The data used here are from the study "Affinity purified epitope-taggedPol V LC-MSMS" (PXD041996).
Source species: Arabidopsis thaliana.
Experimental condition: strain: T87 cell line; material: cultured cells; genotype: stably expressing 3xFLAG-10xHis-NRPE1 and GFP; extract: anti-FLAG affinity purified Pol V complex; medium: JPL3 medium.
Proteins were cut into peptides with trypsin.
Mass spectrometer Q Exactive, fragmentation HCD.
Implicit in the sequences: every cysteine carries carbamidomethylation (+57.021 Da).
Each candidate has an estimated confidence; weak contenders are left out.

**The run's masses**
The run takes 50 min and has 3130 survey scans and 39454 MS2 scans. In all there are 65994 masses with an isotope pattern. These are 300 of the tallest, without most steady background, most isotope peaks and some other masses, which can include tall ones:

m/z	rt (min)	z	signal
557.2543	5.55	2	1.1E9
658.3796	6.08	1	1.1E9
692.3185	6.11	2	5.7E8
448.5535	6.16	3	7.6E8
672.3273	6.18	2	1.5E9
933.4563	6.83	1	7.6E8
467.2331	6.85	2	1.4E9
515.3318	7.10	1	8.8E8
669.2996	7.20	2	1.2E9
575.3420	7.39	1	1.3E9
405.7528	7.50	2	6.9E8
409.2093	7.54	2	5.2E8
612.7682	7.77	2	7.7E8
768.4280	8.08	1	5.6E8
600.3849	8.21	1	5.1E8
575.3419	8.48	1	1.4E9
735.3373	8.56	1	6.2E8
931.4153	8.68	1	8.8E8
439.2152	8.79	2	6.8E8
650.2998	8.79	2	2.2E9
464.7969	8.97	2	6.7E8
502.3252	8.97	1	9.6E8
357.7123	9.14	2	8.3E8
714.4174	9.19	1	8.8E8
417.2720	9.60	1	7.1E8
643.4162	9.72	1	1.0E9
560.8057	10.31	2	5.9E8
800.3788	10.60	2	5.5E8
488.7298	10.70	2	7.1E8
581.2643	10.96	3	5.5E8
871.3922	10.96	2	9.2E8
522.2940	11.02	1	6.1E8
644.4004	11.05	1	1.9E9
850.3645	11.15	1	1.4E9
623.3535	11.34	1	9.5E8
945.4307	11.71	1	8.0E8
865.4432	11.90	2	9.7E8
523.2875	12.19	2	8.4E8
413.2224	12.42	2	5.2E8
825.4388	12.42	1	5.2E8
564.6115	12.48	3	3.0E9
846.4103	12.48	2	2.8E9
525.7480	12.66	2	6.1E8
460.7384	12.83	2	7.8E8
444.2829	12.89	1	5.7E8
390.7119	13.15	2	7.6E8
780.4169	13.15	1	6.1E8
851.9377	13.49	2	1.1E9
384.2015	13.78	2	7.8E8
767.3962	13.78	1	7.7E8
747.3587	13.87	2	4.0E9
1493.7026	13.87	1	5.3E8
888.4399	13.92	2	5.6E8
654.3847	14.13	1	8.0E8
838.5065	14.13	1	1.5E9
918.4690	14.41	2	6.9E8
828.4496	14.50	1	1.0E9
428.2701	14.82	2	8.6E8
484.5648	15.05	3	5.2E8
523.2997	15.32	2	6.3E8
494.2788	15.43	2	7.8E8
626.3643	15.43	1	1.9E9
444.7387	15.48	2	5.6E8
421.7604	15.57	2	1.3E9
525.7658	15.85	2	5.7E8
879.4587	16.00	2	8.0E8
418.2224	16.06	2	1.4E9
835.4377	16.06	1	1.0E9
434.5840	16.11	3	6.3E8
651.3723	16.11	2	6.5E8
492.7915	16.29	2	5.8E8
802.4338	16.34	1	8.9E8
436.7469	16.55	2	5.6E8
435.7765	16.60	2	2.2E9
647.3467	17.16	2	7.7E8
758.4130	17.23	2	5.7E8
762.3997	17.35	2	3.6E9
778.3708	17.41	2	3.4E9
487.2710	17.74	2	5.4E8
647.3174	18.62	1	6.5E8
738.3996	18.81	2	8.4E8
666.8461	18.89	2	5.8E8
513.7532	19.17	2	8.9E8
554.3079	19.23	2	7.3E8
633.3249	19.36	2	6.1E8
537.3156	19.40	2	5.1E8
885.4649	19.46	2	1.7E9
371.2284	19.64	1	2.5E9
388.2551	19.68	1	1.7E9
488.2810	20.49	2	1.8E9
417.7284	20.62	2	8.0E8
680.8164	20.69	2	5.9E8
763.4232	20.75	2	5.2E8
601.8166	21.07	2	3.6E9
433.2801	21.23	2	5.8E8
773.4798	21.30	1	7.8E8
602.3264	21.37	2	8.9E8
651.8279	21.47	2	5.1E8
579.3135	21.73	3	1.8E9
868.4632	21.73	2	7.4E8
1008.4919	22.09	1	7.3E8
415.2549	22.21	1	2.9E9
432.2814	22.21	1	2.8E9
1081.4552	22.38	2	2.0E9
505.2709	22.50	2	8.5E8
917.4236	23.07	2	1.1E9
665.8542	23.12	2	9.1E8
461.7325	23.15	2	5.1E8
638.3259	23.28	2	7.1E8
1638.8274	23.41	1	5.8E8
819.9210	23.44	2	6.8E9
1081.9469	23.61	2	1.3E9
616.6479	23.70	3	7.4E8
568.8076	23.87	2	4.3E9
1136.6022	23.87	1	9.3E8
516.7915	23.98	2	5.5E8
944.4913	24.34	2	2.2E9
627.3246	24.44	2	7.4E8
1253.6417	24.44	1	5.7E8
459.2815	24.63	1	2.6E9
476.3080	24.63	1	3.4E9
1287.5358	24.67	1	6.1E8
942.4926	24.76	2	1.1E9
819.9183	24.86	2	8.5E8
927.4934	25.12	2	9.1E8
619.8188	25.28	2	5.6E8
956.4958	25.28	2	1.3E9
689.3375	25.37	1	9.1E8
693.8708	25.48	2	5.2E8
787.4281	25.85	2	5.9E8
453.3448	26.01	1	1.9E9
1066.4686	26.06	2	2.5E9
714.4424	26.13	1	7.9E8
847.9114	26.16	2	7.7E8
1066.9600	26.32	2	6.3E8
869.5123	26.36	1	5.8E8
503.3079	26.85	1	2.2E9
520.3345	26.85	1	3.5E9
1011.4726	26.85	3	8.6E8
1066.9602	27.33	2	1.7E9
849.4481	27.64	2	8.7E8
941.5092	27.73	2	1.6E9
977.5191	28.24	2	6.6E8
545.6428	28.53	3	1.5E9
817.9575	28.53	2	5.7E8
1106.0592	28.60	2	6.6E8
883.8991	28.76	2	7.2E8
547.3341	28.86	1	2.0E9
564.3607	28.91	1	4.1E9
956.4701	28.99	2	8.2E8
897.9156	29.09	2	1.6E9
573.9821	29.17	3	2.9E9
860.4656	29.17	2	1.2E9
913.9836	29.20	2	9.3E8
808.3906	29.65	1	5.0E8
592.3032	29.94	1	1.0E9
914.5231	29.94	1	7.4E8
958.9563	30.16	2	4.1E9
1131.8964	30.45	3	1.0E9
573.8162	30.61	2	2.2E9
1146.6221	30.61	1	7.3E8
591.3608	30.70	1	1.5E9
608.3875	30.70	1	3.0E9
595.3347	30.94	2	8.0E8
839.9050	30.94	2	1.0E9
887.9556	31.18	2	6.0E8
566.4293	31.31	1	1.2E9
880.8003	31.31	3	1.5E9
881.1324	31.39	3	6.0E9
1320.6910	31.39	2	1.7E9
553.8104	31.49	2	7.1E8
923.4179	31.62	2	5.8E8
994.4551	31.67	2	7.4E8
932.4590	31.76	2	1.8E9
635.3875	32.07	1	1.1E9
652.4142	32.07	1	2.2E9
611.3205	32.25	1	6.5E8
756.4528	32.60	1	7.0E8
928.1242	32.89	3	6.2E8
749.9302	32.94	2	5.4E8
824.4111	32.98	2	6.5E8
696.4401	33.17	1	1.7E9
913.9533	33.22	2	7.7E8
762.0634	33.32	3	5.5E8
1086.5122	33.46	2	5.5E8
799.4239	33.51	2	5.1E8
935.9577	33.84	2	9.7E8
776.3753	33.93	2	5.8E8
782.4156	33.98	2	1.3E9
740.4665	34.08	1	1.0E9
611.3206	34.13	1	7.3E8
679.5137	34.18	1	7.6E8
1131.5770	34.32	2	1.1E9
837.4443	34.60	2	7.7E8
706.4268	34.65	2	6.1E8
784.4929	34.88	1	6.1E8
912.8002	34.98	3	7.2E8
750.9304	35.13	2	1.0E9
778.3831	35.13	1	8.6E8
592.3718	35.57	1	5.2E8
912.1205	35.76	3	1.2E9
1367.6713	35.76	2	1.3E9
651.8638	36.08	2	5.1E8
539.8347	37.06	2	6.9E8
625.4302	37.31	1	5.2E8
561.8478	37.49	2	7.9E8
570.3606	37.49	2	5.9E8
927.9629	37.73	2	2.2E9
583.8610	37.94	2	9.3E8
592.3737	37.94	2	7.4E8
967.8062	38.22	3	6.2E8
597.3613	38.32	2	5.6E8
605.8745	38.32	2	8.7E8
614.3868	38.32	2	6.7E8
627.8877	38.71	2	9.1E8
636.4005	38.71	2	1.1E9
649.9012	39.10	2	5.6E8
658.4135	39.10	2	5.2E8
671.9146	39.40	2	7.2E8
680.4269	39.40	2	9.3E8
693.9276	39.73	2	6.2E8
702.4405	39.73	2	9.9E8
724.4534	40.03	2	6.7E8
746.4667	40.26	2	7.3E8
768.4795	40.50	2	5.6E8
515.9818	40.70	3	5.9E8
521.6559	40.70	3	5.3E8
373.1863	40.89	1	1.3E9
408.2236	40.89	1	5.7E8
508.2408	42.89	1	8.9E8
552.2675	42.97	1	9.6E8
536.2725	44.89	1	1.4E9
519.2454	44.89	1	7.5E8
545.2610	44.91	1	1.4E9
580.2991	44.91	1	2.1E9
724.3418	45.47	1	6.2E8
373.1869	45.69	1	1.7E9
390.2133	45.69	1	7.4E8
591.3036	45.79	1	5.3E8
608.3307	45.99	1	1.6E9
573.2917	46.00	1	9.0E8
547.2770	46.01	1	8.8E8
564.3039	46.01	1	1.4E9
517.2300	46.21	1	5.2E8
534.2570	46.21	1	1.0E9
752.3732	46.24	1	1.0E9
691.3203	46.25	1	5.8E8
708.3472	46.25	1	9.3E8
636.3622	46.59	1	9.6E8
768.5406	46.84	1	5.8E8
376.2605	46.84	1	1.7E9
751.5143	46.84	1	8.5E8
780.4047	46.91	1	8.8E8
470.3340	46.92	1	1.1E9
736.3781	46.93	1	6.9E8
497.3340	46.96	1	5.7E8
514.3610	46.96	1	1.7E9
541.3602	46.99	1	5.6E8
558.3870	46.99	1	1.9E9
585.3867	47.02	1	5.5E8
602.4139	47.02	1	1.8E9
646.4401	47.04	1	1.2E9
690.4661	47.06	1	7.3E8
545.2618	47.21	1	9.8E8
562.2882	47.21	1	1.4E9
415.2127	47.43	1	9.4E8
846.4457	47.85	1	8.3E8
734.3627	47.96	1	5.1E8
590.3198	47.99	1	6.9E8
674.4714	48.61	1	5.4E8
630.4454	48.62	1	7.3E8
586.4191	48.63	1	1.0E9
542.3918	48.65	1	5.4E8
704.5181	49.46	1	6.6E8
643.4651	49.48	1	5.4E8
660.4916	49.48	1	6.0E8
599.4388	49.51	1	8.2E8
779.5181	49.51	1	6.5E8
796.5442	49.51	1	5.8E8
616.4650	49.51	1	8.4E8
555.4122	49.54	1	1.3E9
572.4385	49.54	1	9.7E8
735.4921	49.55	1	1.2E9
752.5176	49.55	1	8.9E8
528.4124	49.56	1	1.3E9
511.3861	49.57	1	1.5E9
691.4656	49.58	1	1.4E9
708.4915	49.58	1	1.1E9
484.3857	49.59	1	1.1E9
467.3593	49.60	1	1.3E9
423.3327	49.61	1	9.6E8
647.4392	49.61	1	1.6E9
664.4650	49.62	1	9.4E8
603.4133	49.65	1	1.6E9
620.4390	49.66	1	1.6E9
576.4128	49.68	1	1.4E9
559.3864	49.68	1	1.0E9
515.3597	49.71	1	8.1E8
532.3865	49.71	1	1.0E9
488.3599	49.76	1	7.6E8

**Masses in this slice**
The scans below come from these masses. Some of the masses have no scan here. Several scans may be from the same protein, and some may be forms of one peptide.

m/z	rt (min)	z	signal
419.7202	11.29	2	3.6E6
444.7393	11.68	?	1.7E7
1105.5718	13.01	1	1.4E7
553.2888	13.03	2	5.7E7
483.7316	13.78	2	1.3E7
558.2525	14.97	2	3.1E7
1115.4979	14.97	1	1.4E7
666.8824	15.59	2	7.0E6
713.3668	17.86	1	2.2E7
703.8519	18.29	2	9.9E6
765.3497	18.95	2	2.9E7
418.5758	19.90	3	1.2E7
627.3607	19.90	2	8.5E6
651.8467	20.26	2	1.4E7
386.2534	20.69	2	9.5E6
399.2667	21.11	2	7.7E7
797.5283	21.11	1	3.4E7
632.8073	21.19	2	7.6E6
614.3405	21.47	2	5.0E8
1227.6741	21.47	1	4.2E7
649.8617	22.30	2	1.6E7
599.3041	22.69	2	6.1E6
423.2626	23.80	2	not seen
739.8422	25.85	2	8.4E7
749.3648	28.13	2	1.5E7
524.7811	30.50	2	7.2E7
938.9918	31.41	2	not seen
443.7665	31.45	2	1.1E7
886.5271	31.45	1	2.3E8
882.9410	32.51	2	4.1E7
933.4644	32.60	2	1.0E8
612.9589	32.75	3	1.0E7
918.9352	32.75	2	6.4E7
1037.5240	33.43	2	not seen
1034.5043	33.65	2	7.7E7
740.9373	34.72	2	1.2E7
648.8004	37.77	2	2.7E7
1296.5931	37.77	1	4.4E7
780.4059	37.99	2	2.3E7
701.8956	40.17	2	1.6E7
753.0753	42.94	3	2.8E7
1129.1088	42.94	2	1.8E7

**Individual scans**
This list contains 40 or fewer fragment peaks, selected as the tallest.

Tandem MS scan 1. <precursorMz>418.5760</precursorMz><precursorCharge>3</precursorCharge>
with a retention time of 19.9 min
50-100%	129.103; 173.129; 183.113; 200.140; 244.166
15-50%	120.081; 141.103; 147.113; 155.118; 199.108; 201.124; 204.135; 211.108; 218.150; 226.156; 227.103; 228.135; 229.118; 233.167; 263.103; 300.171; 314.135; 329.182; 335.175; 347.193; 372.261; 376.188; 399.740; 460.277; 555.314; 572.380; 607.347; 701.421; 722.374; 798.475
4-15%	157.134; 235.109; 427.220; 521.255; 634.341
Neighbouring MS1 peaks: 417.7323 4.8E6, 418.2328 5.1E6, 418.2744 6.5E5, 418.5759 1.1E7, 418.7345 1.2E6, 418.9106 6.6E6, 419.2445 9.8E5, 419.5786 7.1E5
Interpreted peaks: 147.11 = y1, 244.17 = y2, 372.26 = y3, 572.38 = y5, 701.42 = y6, 798.48 = y7, 399.74 = y7(2+), 228.14 = b2, 129.10 = y1-18, 226.16 = y2-18, 211.11 = b2-17, 200.14 = a2, 314.14 = PES internal, 427.22 = PESL internal, 555.31 = PESLK internal
Sequence: INIDPESLKPK [almost certain]

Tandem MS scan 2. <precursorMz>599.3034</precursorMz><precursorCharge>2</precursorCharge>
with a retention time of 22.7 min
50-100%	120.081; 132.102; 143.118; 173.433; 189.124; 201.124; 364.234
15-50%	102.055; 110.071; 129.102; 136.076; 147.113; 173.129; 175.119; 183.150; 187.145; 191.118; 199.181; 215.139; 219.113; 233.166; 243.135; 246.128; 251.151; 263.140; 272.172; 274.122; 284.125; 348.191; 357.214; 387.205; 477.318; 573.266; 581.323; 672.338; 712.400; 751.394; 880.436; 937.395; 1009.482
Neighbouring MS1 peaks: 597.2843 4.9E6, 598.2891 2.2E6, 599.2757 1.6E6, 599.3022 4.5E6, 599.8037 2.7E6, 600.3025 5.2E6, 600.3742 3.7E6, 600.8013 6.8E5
Interpreted peaks: 132.10 = y1, 189.12 = y2, 364.23 = b3, 477.32 = b4, 751.39 = b6, 880.44 = b7, 1009.48 = b8, 199.18 = a2, 102.06 = imm. E, 110.07 = imm. H
Sequence: ILHICNEEGL [almost certain]

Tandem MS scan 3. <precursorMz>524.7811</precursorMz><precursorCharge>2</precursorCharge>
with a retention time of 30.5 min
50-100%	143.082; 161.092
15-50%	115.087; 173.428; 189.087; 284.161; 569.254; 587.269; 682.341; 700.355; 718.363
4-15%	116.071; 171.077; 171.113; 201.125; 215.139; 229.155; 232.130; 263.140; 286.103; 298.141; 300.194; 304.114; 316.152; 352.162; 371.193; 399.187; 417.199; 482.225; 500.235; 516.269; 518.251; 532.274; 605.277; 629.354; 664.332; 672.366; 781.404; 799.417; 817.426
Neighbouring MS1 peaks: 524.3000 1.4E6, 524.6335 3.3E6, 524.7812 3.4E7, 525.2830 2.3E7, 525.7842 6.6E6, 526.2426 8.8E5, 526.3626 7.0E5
Interpreted peaks: 161.09 = y2, 232.13 = y3, 189.09 = b2, 518.25 = b5, 605.28 = b6, 718.36 = b7, 817.43 = b8, 143.08 = y2-18, 171.08 = b2-18, 284.16 = b3-18, 500.24 = b5-18, 587.27 = b6-18, 700.36 = b7-18, 799.42 = b8-18, 516.27 = prec-17(2+), 171.11 = VA internal, 201.13 = SL internal, 215.14 = TL internal, 286.10 = TDS-18 internal, 298.14 = DSL-18 internal, 300.19 = SLV internal, 304.11 = TDS internal, 316.15 = DSL internal, 417.20 = LTDS internal
Sequence: STLTDSLVAAA [almost certain]

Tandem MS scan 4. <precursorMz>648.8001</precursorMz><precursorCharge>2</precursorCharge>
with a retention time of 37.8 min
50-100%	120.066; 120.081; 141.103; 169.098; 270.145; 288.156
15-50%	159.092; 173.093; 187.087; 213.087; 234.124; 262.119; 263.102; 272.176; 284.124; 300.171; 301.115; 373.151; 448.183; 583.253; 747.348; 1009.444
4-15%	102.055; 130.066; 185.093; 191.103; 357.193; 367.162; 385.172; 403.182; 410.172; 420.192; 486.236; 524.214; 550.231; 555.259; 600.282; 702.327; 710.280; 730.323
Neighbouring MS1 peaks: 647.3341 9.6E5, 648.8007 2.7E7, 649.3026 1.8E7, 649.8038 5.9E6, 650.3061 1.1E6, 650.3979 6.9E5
Interpreted peaks: 120.07 = y1, 191.10 = y2, 288.16 = y3, 403.18 = y4, 300.17 = b2, 357.19 = b3, 486.24 = b4, 600.28 = b5, 747.35 = b6, 1009.44 = b8, 102.06 = y1-18, 173.09 = y2-18, 270.15 = y3-18, 385.17 = y4-18, 583.25 = b5-17, 730.32 = b6-17, 272.18 = a2, 141.10 = PA-28 internal, 169.10 = PA internal, 185.09 = DP-28 internal, 213.09 = DP internal, 234.12 = NF-28 internal, 262.12 = NF internal, 263.10 = FD internal, 284.12 = DPA internal, 301.12 = GEN internal, 373.15 = WGE internal, 410.17 = FFD internal, 448.18 = GENF internal, 524.21 = NFFD internal, 120.08 = imm. F, 159.09 = imm. W
Sequence: LWGENFFDPAT [almost certain]

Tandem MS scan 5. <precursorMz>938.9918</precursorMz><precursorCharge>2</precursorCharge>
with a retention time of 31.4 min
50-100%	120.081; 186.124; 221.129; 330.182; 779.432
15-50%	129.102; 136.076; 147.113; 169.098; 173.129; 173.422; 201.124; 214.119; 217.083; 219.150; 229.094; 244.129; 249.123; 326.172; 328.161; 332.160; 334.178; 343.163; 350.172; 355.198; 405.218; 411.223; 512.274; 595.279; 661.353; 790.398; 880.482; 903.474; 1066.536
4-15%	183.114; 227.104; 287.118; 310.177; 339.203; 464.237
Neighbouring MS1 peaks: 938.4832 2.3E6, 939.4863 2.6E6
Interpreted peaks: 147.11 = y1, 661.35 = y6, 790.40 = y7, 903.47 = y8, 1066.54 = y9, 214.12 = b2, 343.16 = b3, 129.10 = y1-18, 186.12 = a2, 136.08 = imm. Y
Sequence: NVEPGTVIYLEGNLETK with an M+1 precursor [highly likely]

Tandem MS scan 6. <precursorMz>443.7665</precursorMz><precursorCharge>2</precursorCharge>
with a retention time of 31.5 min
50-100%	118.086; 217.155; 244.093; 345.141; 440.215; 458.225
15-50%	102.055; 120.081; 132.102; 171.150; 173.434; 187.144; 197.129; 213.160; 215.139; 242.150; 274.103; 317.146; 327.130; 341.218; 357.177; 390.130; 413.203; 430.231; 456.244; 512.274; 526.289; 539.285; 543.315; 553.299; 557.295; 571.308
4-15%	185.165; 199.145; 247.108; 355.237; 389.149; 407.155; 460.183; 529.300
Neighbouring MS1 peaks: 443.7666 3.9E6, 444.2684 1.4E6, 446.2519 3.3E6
Interpreted peaks: 118.09 = y1, 217.16 = y2, 215.14 = b2, 458.23 = b5, 571.31 = b6, 199.15 = y2-18, 197.13 = b2-18, 440.22 = b5-18, 553.30 = b6-18, 187.14 = a2, 430.23 = a5, 543.32 = a6, 242.15 = GAL internal, 244.09 = DGA internal, 274.10 = TDG internal, 341.22 = GALV internal, 345.14 = TDGA internal, 357.18 = DGAL internal
Sequence: ITDGALVVV [almost certain]

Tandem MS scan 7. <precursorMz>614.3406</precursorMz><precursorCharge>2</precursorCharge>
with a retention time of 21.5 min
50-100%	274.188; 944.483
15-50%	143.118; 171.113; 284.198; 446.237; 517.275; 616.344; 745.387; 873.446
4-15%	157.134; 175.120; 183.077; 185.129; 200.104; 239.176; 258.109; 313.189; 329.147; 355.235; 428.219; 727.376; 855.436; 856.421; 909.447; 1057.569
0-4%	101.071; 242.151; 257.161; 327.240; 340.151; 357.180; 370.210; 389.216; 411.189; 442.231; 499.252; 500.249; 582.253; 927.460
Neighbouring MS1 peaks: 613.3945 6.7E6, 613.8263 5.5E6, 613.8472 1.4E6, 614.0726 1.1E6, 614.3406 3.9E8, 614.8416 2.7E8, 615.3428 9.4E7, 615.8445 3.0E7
Interpreted peaks: 175.12 = y1, 274.19 = y2, 389.22 = y3, 446.24 = y4, 517.28 = y5, 616.34 = y6, 745.39 = y7, 873.45 = y8, 944.48 = y9, 1057.57 = y10, 171.11 = b2, 284.20 = b3, 355.24 = b4, 257.16 = y2-17, 500.25 = y5-17, 727.38 = y7-18, 855.44 = y8-18, 856.42 = y8-17, 927.46 = y9-17, 143.12 = a2, 327.24 = a4, 157.13 = IA-28 internal, 185.13 = IA internal, 200.10 = AQ internal, 258.11 = QE internal, 313.19 = IAQ internal, 329.15 = AQE internal, 357.18 = QEV internal, 442.23 = IAQE internal, 101.07 = imm. Q
Sequence: GIIAQEVAGDVR [almost certain]

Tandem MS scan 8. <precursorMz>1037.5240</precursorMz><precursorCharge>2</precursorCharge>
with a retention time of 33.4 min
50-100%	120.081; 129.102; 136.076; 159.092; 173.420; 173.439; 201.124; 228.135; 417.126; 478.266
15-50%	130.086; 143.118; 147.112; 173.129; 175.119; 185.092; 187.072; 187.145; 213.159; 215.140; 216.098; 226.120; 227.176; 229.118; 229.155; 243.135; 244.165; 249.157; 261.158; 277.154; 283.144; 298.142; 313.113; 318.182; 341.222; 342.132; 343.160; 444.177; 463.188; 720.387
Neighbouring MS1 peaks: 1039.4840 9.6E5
Interpreted peaks: nothing assigned
Sequence: unknown

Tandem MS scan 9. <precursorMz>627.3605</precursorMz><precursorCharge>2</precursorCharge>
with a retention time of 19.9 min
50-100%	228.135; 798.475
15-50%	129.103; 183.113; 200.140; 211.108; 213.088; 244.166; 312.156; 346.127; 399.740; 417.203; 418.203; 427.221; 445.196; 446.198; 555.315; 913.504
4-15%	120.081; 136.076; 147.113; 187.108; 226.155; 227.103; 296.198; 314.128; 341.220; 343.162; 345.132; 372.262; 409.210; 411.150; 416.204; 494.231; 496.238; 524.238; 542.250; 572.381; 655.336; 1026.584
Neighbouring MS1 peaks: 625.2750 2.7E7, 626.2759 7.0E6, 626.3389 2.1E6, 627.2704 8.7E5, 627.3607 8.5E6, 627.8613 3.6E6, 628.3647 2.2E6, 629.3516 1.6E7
The same neutral mass as scan 1, at another charge and at about the same time. The peaks in common include scan 1's b2, y1, y2, y3, y5, y7 and y7(2+).
Interpreted peaks: 147.11 = y1, 244.17 = y2, 372.26 = y3, 572.38 = y5, 798.48 = y7, 399.74 = y7(2+), 913.50 = y8, 1026.58 = y9, 228.14 = b2, 341.22 = b3, 129.10 = y1-18, 226.16 = y2-18, 211.11 = b2-17, 200.14 = a2, 213.09 = DP internal, 227.10 = PE internal, 343.16 = NID internal, 427.22 = PESL internal, 555.32 = PESLK internal
Sequence: INIDPESLKPK [almost certain]

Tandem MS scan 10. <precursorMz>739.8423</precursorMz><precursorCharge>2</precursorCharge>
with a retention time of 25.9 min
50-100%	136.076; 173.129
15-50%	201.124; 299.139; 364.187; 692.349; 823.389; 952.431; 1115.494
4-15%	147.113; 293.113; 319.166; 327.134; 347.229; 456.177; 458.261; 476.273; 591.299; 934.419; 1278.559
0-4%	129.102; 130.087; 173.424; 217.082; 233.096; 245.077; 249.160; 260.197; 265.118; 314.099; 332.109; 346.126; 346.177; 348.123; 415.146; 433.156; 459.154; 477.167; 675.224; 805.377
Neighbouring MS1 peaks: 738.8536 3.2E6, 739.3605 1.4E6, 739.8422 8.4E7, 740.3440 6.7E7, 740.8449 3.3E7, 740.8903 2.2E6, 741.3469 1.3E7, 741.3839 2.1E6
Interpreted peaks: 147.11 = y1, 260.20 = y2, 347.23 = y3, 476.27 = y4, 591.30 = y5, 692.35 = y6, 823.39 = y7, 952.43 = y8, 1115.49 = y9, 1278.56 = y10, 201.12 = b2, 364.19 = b3, 129.10 = y1-18, 130.09 = y1-17, 458.26 = y4-18, 805.38 = y7-18, 934.42 = y8-18, 346.18 = b3-18, 173.13 = a2, 217.08 = TD internal, 233.10 = MT internal, 245.08 = DE internal, 265.12 = YE-28 internal, 293.11 = YE internal, 299.14 = YY-28 internal, 314.10 = DES-18 internal, 327.13 = YY internal, 332.11 = DES internal, 346.13 = TDE internal, 348.12 = MTD internal, 433.16 = TDES internal, 456.18 = YYE internal, 477.17 = EMTD internal, 136.08 = imm. Y
Sequence: SLYYEMTDESLK [almost certain]

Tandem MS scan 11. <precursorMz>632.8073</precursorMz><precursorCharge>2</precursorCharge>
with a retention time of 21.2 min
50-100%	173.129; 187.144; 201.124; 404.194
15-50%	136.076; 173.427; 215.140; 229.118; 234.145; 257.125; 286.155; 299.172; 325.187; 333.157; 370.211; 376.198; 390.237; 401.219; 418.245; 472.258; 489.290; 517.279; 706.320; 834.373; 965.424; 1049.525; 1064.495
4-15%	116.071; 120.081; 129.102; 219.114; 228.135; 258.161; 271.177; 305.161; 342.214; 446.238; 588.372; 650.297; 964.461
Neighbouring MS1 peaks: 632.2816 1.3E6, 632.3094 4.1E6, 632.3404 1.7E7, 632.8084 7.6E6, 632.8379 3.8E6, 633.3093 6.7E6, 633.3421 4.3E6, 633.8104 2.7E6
Interpreted peaks: 706.32 = y5, 834.37 = y6, 965.42 = y7, 1064.50 = y8, 201.12 = b2, 286.16 = y2-18, 173.13 = a2, 472.26 = IVMQ internal
Sequence: SIVMQCLEER [highly likely]

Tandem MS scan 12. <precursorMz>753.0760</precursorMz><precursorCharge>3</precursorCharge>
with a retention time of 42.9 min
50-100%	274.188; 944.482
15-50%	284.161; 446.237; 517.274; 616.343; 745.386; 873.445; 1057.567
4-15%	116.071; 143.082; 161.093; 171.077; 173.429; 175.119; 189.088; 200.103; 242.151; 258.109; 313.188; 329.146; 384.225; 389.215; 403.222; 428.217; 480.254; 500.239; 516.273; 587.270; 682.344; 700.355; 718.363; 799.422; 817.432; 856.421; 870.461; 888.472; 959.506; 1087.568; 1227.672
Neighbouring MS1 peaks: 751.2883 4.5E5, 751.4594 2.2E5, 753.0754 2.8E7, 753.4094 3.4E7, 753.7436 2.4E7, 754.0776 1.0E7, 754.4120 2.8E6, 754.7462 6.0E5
Compared with scan 7, the neutral mass is about 1029.54 Da heavier. Recurring here: that scan's y3, y4, y5, y6, y7, y8, y9 and y10.
Interpreted peaks: 175.12 = y1, 274.19 = y2, 389.22 = y3, 446.24 = y4, 517.27 = y5, 616.34 = y6, 745.39 = y7, 873.45 = y8, 944.48 = y9, 1057.57 = y10, 1227.67 = y12, 189.09 = b2, 403.22 = b4, 718.36 = b7, 817.43 = b8, 888.47 = b9, 959.51 = b10, 1087.57 = b12, 856.42 = y8-17, 171.08 = b2-18, 284.16 = b3-18, 500.24 = b5-18, 587.27 = b6-18, 700.36 = b7-18, 799.42 = b8-18, 870.46 = b9-18, 161.09 = a2, 143.08 = AA internal, 200.10 = AQ internal, 242.15 = VAA internal, 258.11 = QE internal, 313.19 = IAQ internal, 329.15 = AQE internal, 428.22 = AQEV internal
Sequence: STLTDSLVAAAGIIAQEVAGDVR [almost certain]

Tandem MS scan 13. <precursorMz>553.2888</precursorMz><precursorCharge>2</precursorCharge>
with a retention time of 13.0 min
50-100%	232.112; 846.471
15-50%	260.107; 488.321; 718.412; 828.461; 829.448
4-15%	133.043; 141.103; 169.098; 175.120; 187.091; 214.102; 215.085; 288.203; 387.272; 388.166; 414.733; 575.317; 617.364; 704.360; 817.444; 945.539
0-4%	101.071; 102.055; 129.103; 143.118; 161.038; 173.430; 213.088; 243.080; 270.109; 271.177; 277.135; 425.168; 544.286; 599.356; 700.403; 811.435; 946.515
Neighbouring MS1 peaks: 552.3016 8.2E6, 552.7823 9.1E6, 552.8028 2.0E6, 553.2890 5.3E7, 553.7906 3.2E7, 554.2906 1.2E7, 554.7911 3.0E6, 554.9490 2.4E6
Interpreted peaks: 175.12 = y1, 288.20 = y2, 387.27 = y3, 488.32 = y4, 617.36 = y5, 718.41 = y6, 846.47 = y7, 945.54 = y8, 260.11 = b2, 388.17 = b3, 271.18 = y2-17, 599.36 = y5-18, 700.40 = y6-18, 828.46 = y7-18, 829.45 = y7-17, 414.73 = y7-18(2+), 133.04 = a1, 232.11 = a2, 544.29 = prec-18(2+), 101.07 = imm. Q, 102.06 = imm. E
Sequence: CVQTETVLR [almost certain]

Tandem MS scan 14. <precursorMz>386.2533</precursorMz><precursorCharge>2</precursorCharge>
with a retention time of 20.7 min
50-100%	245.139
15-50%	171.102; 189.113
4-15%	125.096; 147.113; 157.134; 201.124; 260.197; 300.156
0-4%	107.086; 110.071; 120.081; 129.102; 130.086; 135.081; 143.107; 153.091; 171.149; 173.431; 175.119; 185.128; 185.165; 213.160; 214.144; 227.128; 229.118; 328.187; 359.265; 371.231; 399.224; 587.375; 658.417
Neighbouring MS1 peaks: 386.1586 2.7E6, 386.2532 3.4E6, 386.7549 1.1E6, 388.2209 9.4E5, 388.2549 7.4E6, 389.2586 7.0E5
Interpreted peaks: 147.11 = y1, 260.20 = y2, 359.27 = y3, 587.38 = y5, 658.42 = y6, 185.13 = b2, 300.16 = b3, 129.10 = y1-18, 130.09 = y1-17, 157.13 = a2
Sequence: LADLVLK [highly likely]

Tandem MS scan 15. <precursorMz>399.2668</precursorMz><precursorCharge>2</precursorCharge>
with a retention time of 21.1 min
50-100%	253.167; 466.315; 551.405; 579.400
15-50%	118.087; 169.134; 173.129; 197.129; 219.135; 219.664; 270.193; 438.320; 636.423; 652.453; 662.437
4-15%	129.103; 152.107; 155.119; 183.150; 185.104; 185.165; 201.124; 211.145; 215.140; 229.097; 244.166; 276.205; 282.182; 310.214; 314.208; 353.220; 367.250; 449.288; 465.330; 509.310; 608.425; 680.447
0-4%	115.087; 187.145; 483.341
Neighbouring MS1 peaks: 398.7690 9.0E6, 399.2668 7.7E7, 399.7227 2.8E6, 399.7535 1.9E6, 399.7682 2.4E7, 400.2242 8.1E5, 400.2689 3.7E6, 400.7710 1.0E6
Interpreted peaks: 118.09 = y1, 219.14 = y2, 270.19 = b2, 367.25 = b3, 466.32 = b4, 579.40 = b5, 680.45 = b6, 201.12 = y2-18, 314.21 = y3-18, 253.17 = b2-17, 449.29 = b4-17, 662.44 = b6-18, 438.32 = a4, 551.41 = a5, 652.45 = a6, 169.13 = PV-28 internal, 187.15 = LT-28 internal, 197.13 = PV internal, 215.14 = LT internal, 310.21 = PVL internal
Sequence: IRPVLTV [almost certain]

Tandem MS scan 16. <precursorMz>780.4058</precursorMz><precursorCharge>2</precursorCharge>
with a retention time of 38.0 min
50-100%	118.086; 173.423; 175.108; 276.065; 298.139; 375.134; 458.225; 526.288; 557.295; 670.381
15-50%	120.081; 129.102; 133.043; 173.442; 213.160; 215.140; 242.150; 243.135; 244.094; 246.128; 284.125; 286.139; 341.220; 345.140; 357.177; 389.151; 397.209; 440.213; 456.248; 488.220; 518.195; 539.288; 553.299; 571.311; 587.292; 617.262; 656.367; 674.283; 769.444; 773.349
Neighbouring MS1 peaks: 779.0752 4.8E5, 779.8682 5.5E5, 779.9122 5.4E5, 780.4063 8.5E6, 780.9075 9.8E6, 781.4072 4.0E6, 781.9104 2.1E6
Compared with scan 6, this peptide measures about 673.28 Da heavier. Shared peaks include that scan's b2, b5, b6 and y1.
Interpreted peaks: 118.09 = y1, 175.11 = y2, 215.14 = b2, 458.23 = b5, 571.31 = b6, 670.38 = b7, 769.44 = b8, 286.14 = y3-18, 674.28 = y6-18, 773.35 = y7-18, 440.21 = b5-18, 553.30 = b6-18, 242.15 = GAL internal, 244.09 = DGA internal, 341.22 = GALV internal, 345.14 = TDGA internal, 357.18 = DGAL internal, 375.13 = VDC internal, 389.15 = DCI internal, 488.22 = VDCI internal, 518.20 = DCIE internal, 133.04 = imm. C(cam)
Sequence: ITDGALVVVDCIEGV [almost certain]

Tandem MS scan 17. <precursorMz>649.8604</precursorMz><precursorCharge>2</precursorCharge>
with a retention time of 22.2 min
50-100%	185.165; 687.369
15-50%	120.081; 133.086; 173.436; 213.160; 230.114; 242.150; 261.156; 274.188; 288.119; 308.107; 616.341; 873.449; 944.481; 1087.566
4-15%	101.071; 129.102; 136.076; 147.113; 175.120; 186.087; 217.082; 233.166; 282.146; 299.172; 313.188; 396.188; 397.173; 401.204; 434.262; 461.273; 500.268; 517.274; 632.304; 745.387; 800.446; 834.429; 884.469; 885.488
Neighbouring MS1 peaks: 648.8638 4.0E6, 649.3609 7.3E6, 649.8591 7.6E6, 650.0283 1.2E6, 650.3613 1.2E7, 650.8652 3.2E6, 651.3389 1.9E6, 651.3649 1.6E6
Relative to scan 7, this peptide measures about 71.04 Da heavier. Shared peaks include scan 7's y1, y2, y5, y6, y7, y8 and y9. Shifted by that mass: that scan's b2 to 242.15 (b3 here).
Interpreted peaks: 175.12 = y1, 274.19 = y2, 517.27 = y5, 616.34 = y6, 745.39 = y7, 873.45 = y8, 944.48 = y9, 242.15 = b3, 101.07 = a2, 313.19 = IAQ internal
Sequence: AGIIAQEVAGDVR [almost certain]

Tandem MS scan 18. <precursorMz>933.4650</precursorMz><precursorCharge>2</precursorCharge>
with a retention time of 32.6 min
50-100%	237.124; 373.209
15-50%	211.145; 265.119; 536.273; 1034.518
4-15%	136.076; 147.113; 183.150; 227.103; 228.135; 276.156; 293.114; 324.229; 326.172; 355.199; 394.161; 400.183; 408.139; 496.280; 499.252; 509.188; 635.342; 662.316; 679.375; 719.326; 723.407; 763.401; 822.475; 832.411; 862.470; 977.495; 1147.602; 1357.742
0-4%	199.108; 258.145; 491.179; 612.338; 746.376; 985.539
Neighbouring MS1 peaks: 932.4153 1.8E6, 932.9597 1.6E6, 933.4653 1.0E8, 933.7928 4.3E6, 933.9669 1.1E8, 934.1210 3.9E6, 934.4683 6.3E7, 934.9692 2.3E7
Interpreted peaks: 147.11 = y1, 276.16 = y2, 373.21 = y3, 536.27 = y4, 635.34 = y5, 763.40 = y6, 862.47 = y7, 977.50 = y8, 1034.52 = y9, 1147.60 = y10, 1357.74 = y12, 679.38 = y12(2+), 265.12 = b2, 394.16 = b3, 509.19 = b4, 719.33 = b6, 832.41 = b7, 258.15 = y2-18, 355.20 = y3-18, 746.38 = y6-17, 491.18 = b4-18, 237.12 = a2, 183.15 = PL-28 internal, 199.11 = PE-28 internal, 211.15 = PL internal, 227.10 = PE internal, 228.14 = VQ internal, 293.11 = YE internal, 324.23 = PLL internal, 326.17 = DPL internal, 400.18 = GDVQ internal, 408.14 = YED internal, 496.28 = PLLGD internal, 136.08 = imm. Y
Sequence: TYEDPLLGDVQVYPEK [almost certain]

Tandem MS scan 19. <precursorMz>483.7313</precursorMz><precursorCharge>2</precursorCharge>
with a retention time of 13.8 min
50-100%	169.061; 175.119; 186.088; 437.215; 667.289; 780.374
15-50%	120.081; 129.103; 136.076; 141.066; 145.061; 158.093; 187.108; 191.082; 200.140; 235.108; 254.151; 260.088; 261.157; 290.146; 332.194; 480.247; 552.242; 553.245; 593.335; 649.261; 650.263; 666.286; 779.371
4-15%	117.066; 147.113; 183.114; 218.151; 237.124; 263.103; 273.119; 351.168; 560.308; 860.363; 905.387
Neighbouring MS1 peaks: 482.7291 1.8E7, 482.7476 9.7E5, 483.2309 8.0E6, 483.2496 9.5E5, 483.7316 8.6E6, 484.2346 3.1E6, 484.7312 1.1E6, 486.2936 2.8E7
Interpreted peaks: 147.11 = y1, 261.16 = y2, 332.19 = y3, 560.31 = y5, 145.06 = b2, 260.09 = b3, 129.10 = y1-18, 117.07 = a2, 120.08 = imm. F
Sequence: SGDFDIANK [highly likely]
Likely interfering peptide: ANLNDFDR/2 at m/z 482.73, with 175.12 = y1, 186.09 = b2, 290.15 = y2, 437.22 = y3, 552.24 = y4, 666.29 = y5, 779.37 = y6

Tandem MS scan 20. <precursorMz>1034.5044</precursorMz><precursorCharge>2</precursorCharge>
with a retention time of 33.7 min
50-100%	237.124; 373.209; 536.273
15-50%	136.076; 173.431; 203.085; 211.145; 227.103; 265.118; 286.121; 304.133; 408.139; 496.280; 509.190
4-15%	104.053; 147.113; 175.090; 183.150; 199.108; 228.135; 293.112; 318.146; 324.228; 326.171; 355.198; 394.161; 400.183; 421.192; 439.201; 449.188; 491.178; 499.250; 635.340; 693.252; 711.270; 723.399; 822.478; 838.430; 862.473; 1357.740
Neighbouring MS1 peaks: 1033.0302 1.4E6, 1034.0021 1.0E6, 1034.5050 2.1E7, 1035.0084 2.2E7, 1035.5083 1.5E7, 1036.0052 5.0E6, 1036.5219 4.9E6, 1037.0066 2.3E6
Relative to scan 18, the neutral mass is about 202.08 Da heavier. The peaks in common include that scan's y1, y3, y4, y5, y7 and y12. Moved by the same mass: that scan's b4 to 711.27 (b6 here).
Interpreted peaks: 147.11 = y1, 373.21 = y3, 536.27 = y4, 635.34 = y5, 862.47 = y7, 1357.74 = y12, 203.09 = b2, 304.13 = b3, 711.27 = b6, 355.20 = y3-18, 286.12 = b3-18, 449.19 = b4-18, 693.25 = b6-18, 175.09 = a2, 183.15 = PL-28 internal, 199.11 = PE-28 internal, 211.15 = PL internal, 227.10 = PE internal, 228.14 = VQ internal, 237.12 = TY-28 internal, 265.12 = TY internal, 293.11 = YE internal, 324.23 = PLL internal, 326.17 = DPL internal, 394.16 = TYE internal, 400.18 = GDVQ internal, 408.14 = YED internal, 496.28 = PLLGD internal, 509.19 = TYED internal, 104.05 = imm. M, 136.08 = imm. Y
Sequence: MATYEDPLLGDVQVYPEK [highly likely]

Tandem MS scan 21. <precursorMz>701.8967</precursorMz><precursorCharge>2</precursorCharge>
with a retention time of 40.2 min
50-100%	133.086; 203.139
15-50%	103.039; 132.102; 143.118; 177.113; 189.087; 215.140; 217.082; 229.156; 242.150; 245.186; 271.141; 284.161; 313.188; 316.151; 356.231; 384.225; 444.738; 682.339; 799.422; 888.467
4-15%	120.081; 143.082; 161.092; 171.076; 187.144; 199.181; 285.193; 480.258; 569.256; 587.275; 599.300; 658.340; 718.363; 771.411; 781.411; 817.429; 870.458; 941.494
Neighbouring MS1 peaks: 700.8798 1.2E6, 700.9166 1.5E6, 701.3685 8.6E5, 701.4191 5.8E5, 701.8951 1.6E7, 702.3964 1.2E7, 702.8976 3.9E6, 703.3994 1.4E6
Against scan 3, this peptide measures about 354.23 Da heavier. The peaks in common include that scan's b2, b7 and b8.
Interpreted peaks: 203.14 = y2, 189.09 = b2, 718.36 = b7, 817.43 = b8, 888.47 = b9, 171.08 = b2-18, 284.16 = b3-18, 799.42 = b8-18, 870.46 = b9-18, 941.49 = b10-18, 161.09 = a2, 242.15 = VAA internal, 271.14 = AAAG internal, 313.19 = VAAA internal, 316.15 = DSL internal
Sequence: STLTDSLVAAAGIIA [highly likely]

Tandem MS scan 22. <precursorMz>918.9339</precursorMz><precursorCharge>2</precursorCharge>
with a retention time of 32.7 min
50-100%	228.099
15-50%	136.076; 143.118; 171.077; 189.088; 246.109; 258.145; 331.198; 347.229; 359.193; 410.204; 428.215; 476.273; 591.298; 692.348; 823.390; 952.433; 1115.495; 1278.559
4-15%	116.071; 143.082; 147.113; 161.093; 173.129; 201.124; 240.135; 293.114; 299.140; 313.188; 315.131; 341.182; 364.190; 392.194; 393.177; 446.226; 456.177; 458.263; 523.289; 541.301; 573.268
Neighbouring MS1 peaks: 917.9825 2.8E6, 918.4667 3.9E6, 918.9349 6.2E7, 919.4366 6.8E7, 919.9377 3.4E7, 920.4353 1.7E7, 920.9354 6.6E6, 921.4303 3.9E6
Against scan 10, this peptide measures about 358.18 Da heavier. The peaks in common include that scan's y3, y4, y5, y6, y7, y8, y9 and y10.
Interpreted peaks: 147.11 = y1, 347.23 = y3, 476.27 = y4, 591.30 = y5, 692.35 = y6, 823.39 = y7, 952.43 = y8, 1115.50 = y9, 1278.56 = y10, 189.09 = b2, 246.11 = b3, 359.19 = b4, 446.23 = b5, 458.26 = y4-18, 171.08 = b2-18, 228.10 = b3-18, 341.18 = b4-18, 428.22 = b5-18, 541.30 = b6-18, 161.09 = a2, 331.20 = a4, 173.13 = IS-28 internal, 201.12 = IS internal, 240.14 = GIS-18 internal, 258.15 = GIS internal, 293.11 = YE internal, 364.19 = SLY internal, 456.18 = YYE internal, 136.08 = imm. Y
Sequence: STGISLYYEMTDESLK [almost certain]

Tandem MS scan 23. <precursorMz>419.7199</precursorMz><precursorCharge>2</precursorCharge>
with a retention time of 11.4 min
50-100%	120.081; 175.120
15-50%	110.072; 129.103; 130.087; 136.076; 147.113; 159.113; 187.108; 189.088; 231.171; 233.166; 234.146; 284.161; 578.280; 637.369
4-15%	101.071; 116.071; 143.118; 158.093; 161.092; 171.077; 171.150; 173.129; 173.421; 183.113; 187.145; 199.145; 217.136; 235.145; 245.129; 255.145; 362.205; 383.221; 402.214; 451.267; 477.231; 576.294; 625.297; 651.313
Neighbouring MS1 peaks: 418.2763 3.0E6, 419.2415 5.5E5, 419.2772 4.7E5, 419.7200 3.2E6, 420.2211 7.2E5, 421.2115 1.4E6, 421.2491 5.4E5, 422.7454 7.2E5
Interpreted peaks: 147.11 = y1, 234.15 = y2, 578.28 = y6, 362.21 = b3, 477.23 = b4, 129.10 = y1-18, 130.09 = y1-17, 233.17 = a2, 120.08 = imm. F
Sequence: FLTDGASK [almost certain]

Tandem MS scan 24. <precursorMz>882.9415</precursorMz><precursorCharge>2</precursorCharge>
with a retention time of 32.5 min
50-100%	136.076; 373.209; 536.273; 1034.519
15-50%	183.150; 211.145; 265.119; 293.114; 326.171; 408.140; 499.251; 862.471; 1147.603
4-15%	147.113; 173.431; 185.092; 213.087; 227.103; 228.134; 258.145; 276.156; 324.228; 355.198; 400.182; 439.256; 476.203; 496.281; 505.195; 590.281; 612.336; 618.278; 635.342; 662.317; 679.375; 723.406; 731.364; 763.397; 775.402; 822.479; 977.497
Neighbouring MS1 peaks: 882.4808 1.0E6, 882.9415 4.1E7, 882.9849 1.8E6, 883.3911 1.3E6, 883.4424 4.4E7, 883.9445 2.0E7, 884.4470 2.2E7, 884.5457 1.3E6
Compared with scan 18, the neutral mass is about 101.05 Da lighter. The peaks in common include scan 18's y4, y5, y6, y7, y8, y9, y10 and y12(2+). Shifted by that mass: that scan's b3 to 293.11 (b2 here), b4 to 408.14 (b3 here), b6 to 618.28 (b5 here), b7 to 731.36 (b6 here).
Interpreted peaks: 147.11 = y1, 276.16 = y2, 373.21 = y3, 536.27 = y4, 635.34 = y5, 763.40 = y6, 862.47 = y7, 977.50 = y8, 1034.52 = y9, 1147.60 = y10, 679.38 = y12(2+), 293.11 = b2, 408.14 = b3, 505.20 = b4, 618.28 = b5, 731.36 = b6, 258.15 = y2-18, 355.20 = y3-18, 265.12 = a2, 590.28 = a5, 183.15 = PL-28 internal, 185.09 = DP-28 internal, 211.15 = PL internal, 213.09 = DP internal, 227.10 = PE internal, 228.13 = VQ internal, 324.23 = PLL internal, 326.17 = DPL internal, 400.18 = GDVQ internal, 439.26 = DPLL internal, 496.28 = PLLGD internal, 136.08 = imm. Y
Sequence: YEDPLLGDVQVYPEK [almost certain]

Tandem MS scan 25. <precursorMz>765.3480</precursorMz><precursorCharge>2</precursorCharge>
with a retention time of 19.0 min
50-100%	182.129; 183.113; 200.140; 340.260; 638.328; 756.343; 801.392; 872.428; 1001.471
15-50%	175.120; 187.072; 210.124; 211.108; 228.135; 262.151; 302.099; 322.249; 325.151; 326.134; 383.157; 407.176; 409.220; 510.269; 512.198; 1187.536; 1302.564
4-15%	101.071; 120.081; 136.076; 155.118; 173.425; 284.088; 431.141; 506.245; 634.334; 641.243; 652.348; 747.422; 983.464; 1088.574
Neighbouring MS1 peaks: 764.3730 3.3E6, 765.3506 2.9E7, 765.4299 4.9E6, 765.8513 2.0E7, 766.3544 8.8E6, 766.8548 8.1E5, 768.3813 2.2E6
Interpreted peaks: 175.12 = y1, 262.15 = y2, 409.22 = y3, 510.27 = y4, 638.33 = y5, 801.39 = y6, 872.43 = y7, 1001.47 = y8, 1187.54 = y10, 1302.56 = y11, 228.14 = b2, 983.46 = y8-18, 210.12 = b2-18, 211.11 = b2-17, 325.15 = b3-18, 326.13 = b3-17, 383.16 = b4-17, 512.20 = b5-17, 641.24 = b6-17, 101.07 = a1, 200.14 = a2, 756.34 = prec-18(2+), 187.07 = GE internal, 284.09 = DGE-18 internal, 302.10 = DGE internal, 431.14 = DGEE internal, 120.08 = imm. F, 136.08 = imm. Y
Sequence: QVDGEEAYQTFSR [almost certain]

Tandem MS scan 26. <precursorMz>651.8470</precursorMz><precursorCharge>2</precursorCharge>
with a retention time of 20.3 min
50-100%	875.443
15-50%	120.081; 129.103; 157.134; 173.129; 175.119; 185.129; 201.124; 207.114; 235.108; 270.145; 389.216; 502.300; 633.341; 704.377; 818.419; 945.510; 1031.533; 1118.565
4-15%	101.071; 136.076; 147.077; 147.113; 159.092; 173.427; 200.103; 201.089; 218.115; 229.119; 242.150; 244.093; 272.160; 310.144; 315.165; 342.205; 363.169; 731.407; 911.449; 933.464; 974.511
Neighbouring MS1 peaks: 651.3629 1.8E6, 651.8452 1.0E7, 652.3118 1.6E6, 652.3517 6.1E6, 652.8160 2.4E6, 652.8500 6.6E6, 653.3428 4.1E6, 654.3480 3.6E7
Interpreted peaks: 175.12 = y1, 389.22 = y3, 502.30 = y4, 633.34 = y5, 704.38 = y6, 818.42 = y7, 875.44 = y8, 974.51 = y9, 1031.53 = y10, 1118.57 = y11, 185.13 = b2, 272.16 = b3, 157.13 = a2, 315.17 = ASGV internal
Sequence: LASGVGNAMIVDR [almost certain]

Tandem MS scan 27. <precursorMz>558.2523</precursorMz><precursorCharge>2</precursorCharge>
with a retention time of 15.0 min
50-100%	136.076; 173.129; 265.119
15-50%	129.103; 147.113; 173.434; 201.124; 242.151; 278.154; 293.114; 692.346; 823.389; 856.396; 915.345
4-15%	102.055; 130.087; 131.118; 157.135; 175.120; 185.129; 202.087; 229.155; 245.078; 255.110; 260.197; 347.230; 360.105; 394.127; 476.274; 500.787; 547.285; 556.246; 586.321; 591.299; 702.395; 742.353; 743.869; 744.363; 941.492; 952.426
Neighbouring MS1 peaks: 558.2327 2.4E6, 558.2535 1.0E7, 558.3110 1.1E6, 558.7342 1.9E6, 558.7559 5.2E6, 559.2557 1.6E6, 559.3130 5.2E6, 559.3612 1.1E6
Relative to scan 10, the neutral mass is about 363.18 Da lighter. Recurring here: that scan's y1, y2, y3, y4, y5, y6, y7 and y8.
Interpreted peaks: 147.11 = y1, 260.20 = y2, 347.23 = y3, 476.27 = y4, 591.30 = y5, 692.35 = y6, 823.39 = y7, 952.43 = y8, 293.11 = b2, 129.10 = y1-18, 130.09 = y1-17, 265.12 = a2, 173.13 = SL-28 internal, 201.12 = SL internal, 245.08 = DE internal, 102.06 = imm. E, 136.08 = imm. Y
Sequence: YEMTDESLK [almost certain]

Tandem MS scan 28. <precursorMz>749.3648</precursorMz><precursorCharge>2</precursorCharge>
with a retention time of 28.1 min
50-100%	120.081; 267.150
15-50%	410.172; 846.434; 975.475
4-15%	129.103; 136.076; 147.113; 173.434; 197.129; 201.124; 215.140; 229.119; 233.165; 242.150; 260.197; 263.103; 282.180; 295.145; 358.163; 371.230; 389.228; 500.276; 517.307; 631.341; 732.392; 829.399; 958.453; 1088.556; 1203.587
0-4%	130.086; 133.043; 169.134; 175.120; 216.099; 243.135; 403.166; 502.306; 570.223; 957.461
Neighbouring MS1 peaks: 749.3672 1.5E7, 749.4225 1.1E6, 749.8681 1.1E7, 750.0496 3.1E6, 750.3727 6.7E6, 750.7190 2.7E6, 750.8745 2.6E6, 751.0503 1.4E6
Interpreted peaks: 147.11 = y1, 260.20 = y2, 631.34 = y5, 732.39 = y6, 846.43 = y7, 975.48 = y8, 1088.56 = y9, 1203.59 = y10, 295.15 = b2, 410.17 = b3, 129.10 = y1-18, 130.09 = y1-17, 371.23 = y3-18, 500.28 = y4-17, 829.40 = y7-17, 957.46 = y8-18, 958.45 = y8-17, 267.15 = a2, 201.12 = DL-28 internal, 215.14 = LE-28 internal, 216.10 = NT internal, 229.12 = DL internal, 243.14 = LE internal, 263.10 = FD internal, 358.16 = DLE internal, 120.08 = imm. F
Sequence: FFDLENTNQELK [almost certain]

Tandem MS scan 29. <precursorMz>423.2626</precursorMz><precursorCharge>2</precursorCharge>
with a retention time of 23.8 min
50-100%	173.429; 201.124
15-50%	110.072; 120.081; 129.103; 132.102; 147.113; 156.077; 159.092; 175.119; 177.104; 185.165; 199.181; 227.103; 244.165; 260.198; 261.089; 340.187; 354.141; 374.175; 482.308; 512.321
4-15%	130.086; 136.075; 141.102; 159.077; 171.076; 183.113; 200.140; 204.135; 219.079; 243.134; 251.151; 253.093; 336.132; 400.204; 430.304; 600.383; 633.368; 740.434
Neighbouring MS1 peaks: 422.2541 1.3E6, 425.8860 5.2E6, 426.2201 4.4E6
Interpreted peaks: 147.11 = y1, 260.20 = y2, 633.37 = y5, 129.10 = y1-18, 130.09 = y1-17, 185.17 = a2
Sequence: VIEMLIK [highly likely]

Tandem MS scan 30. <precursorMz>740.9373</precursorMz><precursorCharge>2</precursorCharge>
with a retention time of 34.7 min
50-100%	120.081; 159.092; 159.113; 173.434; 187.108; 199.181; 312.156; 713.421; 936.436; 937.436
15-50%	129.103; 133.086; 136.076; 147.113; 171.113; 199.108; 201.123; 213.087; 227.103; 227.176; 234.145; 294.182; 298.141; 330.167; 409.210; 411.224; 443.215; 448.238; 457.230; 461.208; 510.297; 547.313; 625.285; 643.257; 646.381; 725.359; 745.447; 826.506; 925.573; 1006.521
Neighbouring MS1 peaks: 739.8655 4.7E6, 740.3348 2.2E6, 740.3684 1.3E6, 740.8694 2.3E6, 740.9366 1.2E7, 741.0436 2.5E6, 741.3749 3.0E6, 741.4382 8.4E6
Interpreted peaks: 147.11 = y1, 713.42 = y7, 826.51 = y8, 925.57 = y9, 227.18 = b2, 457.23 = b4, 129.10 = y1-18, 187.11 = y2-17, 199.18 = a2, 298.14 = PAE internal, 411.22 = LPAE internal, 443.22 = LDDV internal, 510.30 = PAEIV internal
Sequence: ILDDVVLPAEIVGK [highly likely]

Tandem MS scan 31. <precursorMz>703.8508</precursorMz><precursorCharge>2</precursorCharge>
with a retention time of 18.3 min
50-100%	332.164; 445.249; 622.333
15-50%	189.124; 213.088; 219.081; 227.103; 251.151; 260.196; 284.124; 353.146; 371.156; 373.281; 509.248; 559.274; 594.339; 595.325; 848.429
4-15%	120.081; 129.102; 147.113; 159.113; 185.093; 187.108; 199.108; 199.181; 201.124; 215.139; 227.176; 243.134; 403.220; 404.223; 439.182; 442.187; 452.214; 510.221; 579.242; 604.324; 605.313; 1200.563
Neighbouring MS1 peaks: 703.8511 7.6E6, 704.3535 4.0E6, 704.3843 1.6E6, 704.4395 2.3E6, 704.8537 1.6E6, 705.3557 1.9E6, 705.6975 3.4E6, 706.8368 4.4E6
Interpreted peaks: 189.12 = y2, 559.27 = y6, 251.15 = b2, 509.25 = b5, 622.33 = b6, 848.43 = b8, 604.32 = b6-18, 1200.56 = b12-18, 594.34 = a6, 284.12 = PDA internal, 371.16 = PDAS internal, 439.18 = PEPD internal, 510.22 = PEPDA internal
Sequence: LHSGNIPEPDASVA [highly likely]

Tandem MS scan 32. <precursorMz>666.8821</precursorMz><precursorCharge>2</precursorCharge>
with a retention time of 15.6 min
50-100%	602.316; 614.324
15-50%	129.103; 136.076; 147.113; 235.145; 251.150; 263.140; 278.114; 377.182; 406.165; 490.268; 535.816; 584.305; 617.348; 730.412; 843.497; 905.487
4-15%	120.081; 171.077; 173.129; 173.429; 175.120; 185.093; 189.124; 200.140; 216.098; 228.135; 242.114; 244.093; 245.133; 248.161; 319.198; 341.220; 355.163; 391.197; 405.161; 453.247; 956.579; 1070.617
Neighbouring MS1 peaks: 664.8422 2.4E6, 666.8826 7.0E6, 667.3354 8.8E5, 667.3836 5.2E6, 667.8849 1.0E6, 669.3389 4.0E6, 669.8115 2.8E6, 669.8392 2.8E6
Interpreted peaks: 147.11 = y1, 248.16 = y2, 319.20 = y3, 602.32 = y6, 730.41 = y7, 843.50 = y8, 956.58 = y9, 1070.62 = y10, 535.82 = y10(2+), 617.35 = y11(2+), 263.14 = b2, 377.18 = b3, 490.27 = b4, 129.10 = y1-18, 584.31 = y6-18, 245.13 = b2-18, 235.15 = a2, 200.14 = NL-28 internal, 228.14 = NL internal, 278.11 = YN internal, 341.22 = NLL internal, 355.16 = PGEA internal, 391.20 = YNL internal, 136.08 = imm. Y
Sequence: VYNLLKPGEATK [almost certain]

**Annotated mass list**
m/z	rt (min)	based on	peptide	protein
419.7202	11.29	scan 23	FLTDGASK	GGAT1 (or a close relative)
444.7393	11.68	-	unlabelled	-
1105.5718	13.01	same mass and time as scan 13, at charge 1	CVQTETVLR	LOS1
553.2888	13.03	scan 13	CVQTETVLR	LOS1
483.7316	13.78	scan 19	SGDFDIANK	RFC4
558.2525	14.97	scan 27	YEMTDESLK	LOS1
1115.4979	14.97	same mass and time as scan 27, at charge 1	YEMTDESLK	LOS1
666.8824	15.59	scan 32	VYNLLKPGEATK	BOP1
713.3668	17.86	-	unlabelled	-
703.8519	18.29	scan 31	LHSGNIPEPDASVA	BOP1
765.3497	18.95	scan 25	QVDGEEAYQTFSR	LOS1
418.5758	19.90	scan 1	INIDPESLKPK	BOP1
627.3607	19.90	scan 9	INIDPESLKPK	BOP1
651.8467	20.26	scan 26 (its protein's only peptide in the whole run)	LASGVGNAMIVDR	TRM9 (rests on one peptide)
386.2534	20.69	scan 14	LADLVLK	hypothetical protein (A0A384L859)
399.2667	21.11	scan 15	IRPVLTV	LOS1
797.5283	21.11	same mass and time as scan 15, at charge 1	IRPVLTV	LOS1
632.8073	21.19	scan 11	SIVMQCLEER	MJC20.7
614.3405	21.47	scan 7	GIIAQEVAGDVR	LOS1
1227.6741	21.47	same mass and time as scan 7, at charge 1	GIIAQEVAGDVR	LOS1
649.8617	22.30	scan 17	AGIIAQEVAGDVR	LOS1
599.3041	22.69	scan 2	ILHICNEEGL	RFC4
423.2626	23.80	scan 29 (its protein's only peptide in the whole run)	VIEMLIK	VAC14 (rests on one peptide)
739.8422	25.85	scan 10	SLYYEMTDESLK	LOS1
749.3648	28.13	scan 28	FFDLENTNQELK	RPS7A
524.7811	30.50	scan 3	STLTDSLVAAA	LOS1
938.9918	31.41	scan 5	NVEPGTVIYLEGNLETK with an M+1 precursor	hypothetical protein (A0A384L859)
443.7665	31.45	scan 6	ITDGALVVV	LOS1
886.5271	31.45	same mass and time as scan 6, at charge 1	ITDGALVVV	LOS1
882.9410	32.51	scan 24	YEDPLLGDVQVYPEK	LOS1
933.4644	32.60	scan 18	TYEDPLLGDVQVYPEK	LOS1
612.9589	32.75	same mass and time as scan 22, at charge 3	STGISLYYEMTDESLK	LOS1
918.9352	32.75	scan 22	STGISLYYEMTDESLK	LOS1
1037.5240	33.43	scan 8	unlabelled	-
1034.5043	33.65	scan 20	MATYEDPLLGDVQVYPEK	LOS1
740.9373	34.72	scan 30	ILDDVVLPAEIVGK	RPS7A
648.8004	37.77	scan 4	LWGENFFDPAT	LOS1
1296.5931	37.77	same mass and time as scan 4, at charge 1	LWGENFFDPAT	LOS1
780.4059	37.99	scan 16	ITDGALVVVDCIEGV	LOS1
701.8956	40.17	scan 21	STLTDSLVAAAGIIA	LOS1
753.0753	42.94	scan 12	STLTDSLVAAAGIIAQEVAGDVR	LOS1
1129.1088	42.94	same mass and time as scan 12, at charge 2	STLTDSLVAAAGIIAQEVAGDVR	LOS1

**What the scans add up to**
- Scans 1, 9, 31 and 32: 3 peptides of Ribosome biogenesis protein BOP1 homolog (BOP1, F4IH25). These scans cover residues 391-401, 509-522 and 611-622 of its 753 residues.
- Scans 2 and 19: 2 peptides of Replication factor C subunit 4 (RFC4, Q93ZX1). These scans cover residues 183-192 and 254-262 of its 339 residues.
- Scans 3, 4, 6, 7, 10, 12, 13, 15, 16, 17, 18, 20, 21, 22, 24, 25 and 27: 17 peptides of Elongation factor 2 (LOS1, Q9ASR1). These scans cover residues 33-55, 72-87, 121-144, 151-157, 168-180, 189-206 and 244-254 of its 843 residues.
- Scans 5 and 14: 2 peptides of hypothetical protein (At3g18580, A0A384L859). These scans cover residues 147-170 of its 217 residues.
- Scans 28 and 30: 2 peptides of Small ribosomal subunit protein eS7z (RPS7A, Q9C514). These scans cover residues 27-38 and 126-139 of its 191 residues.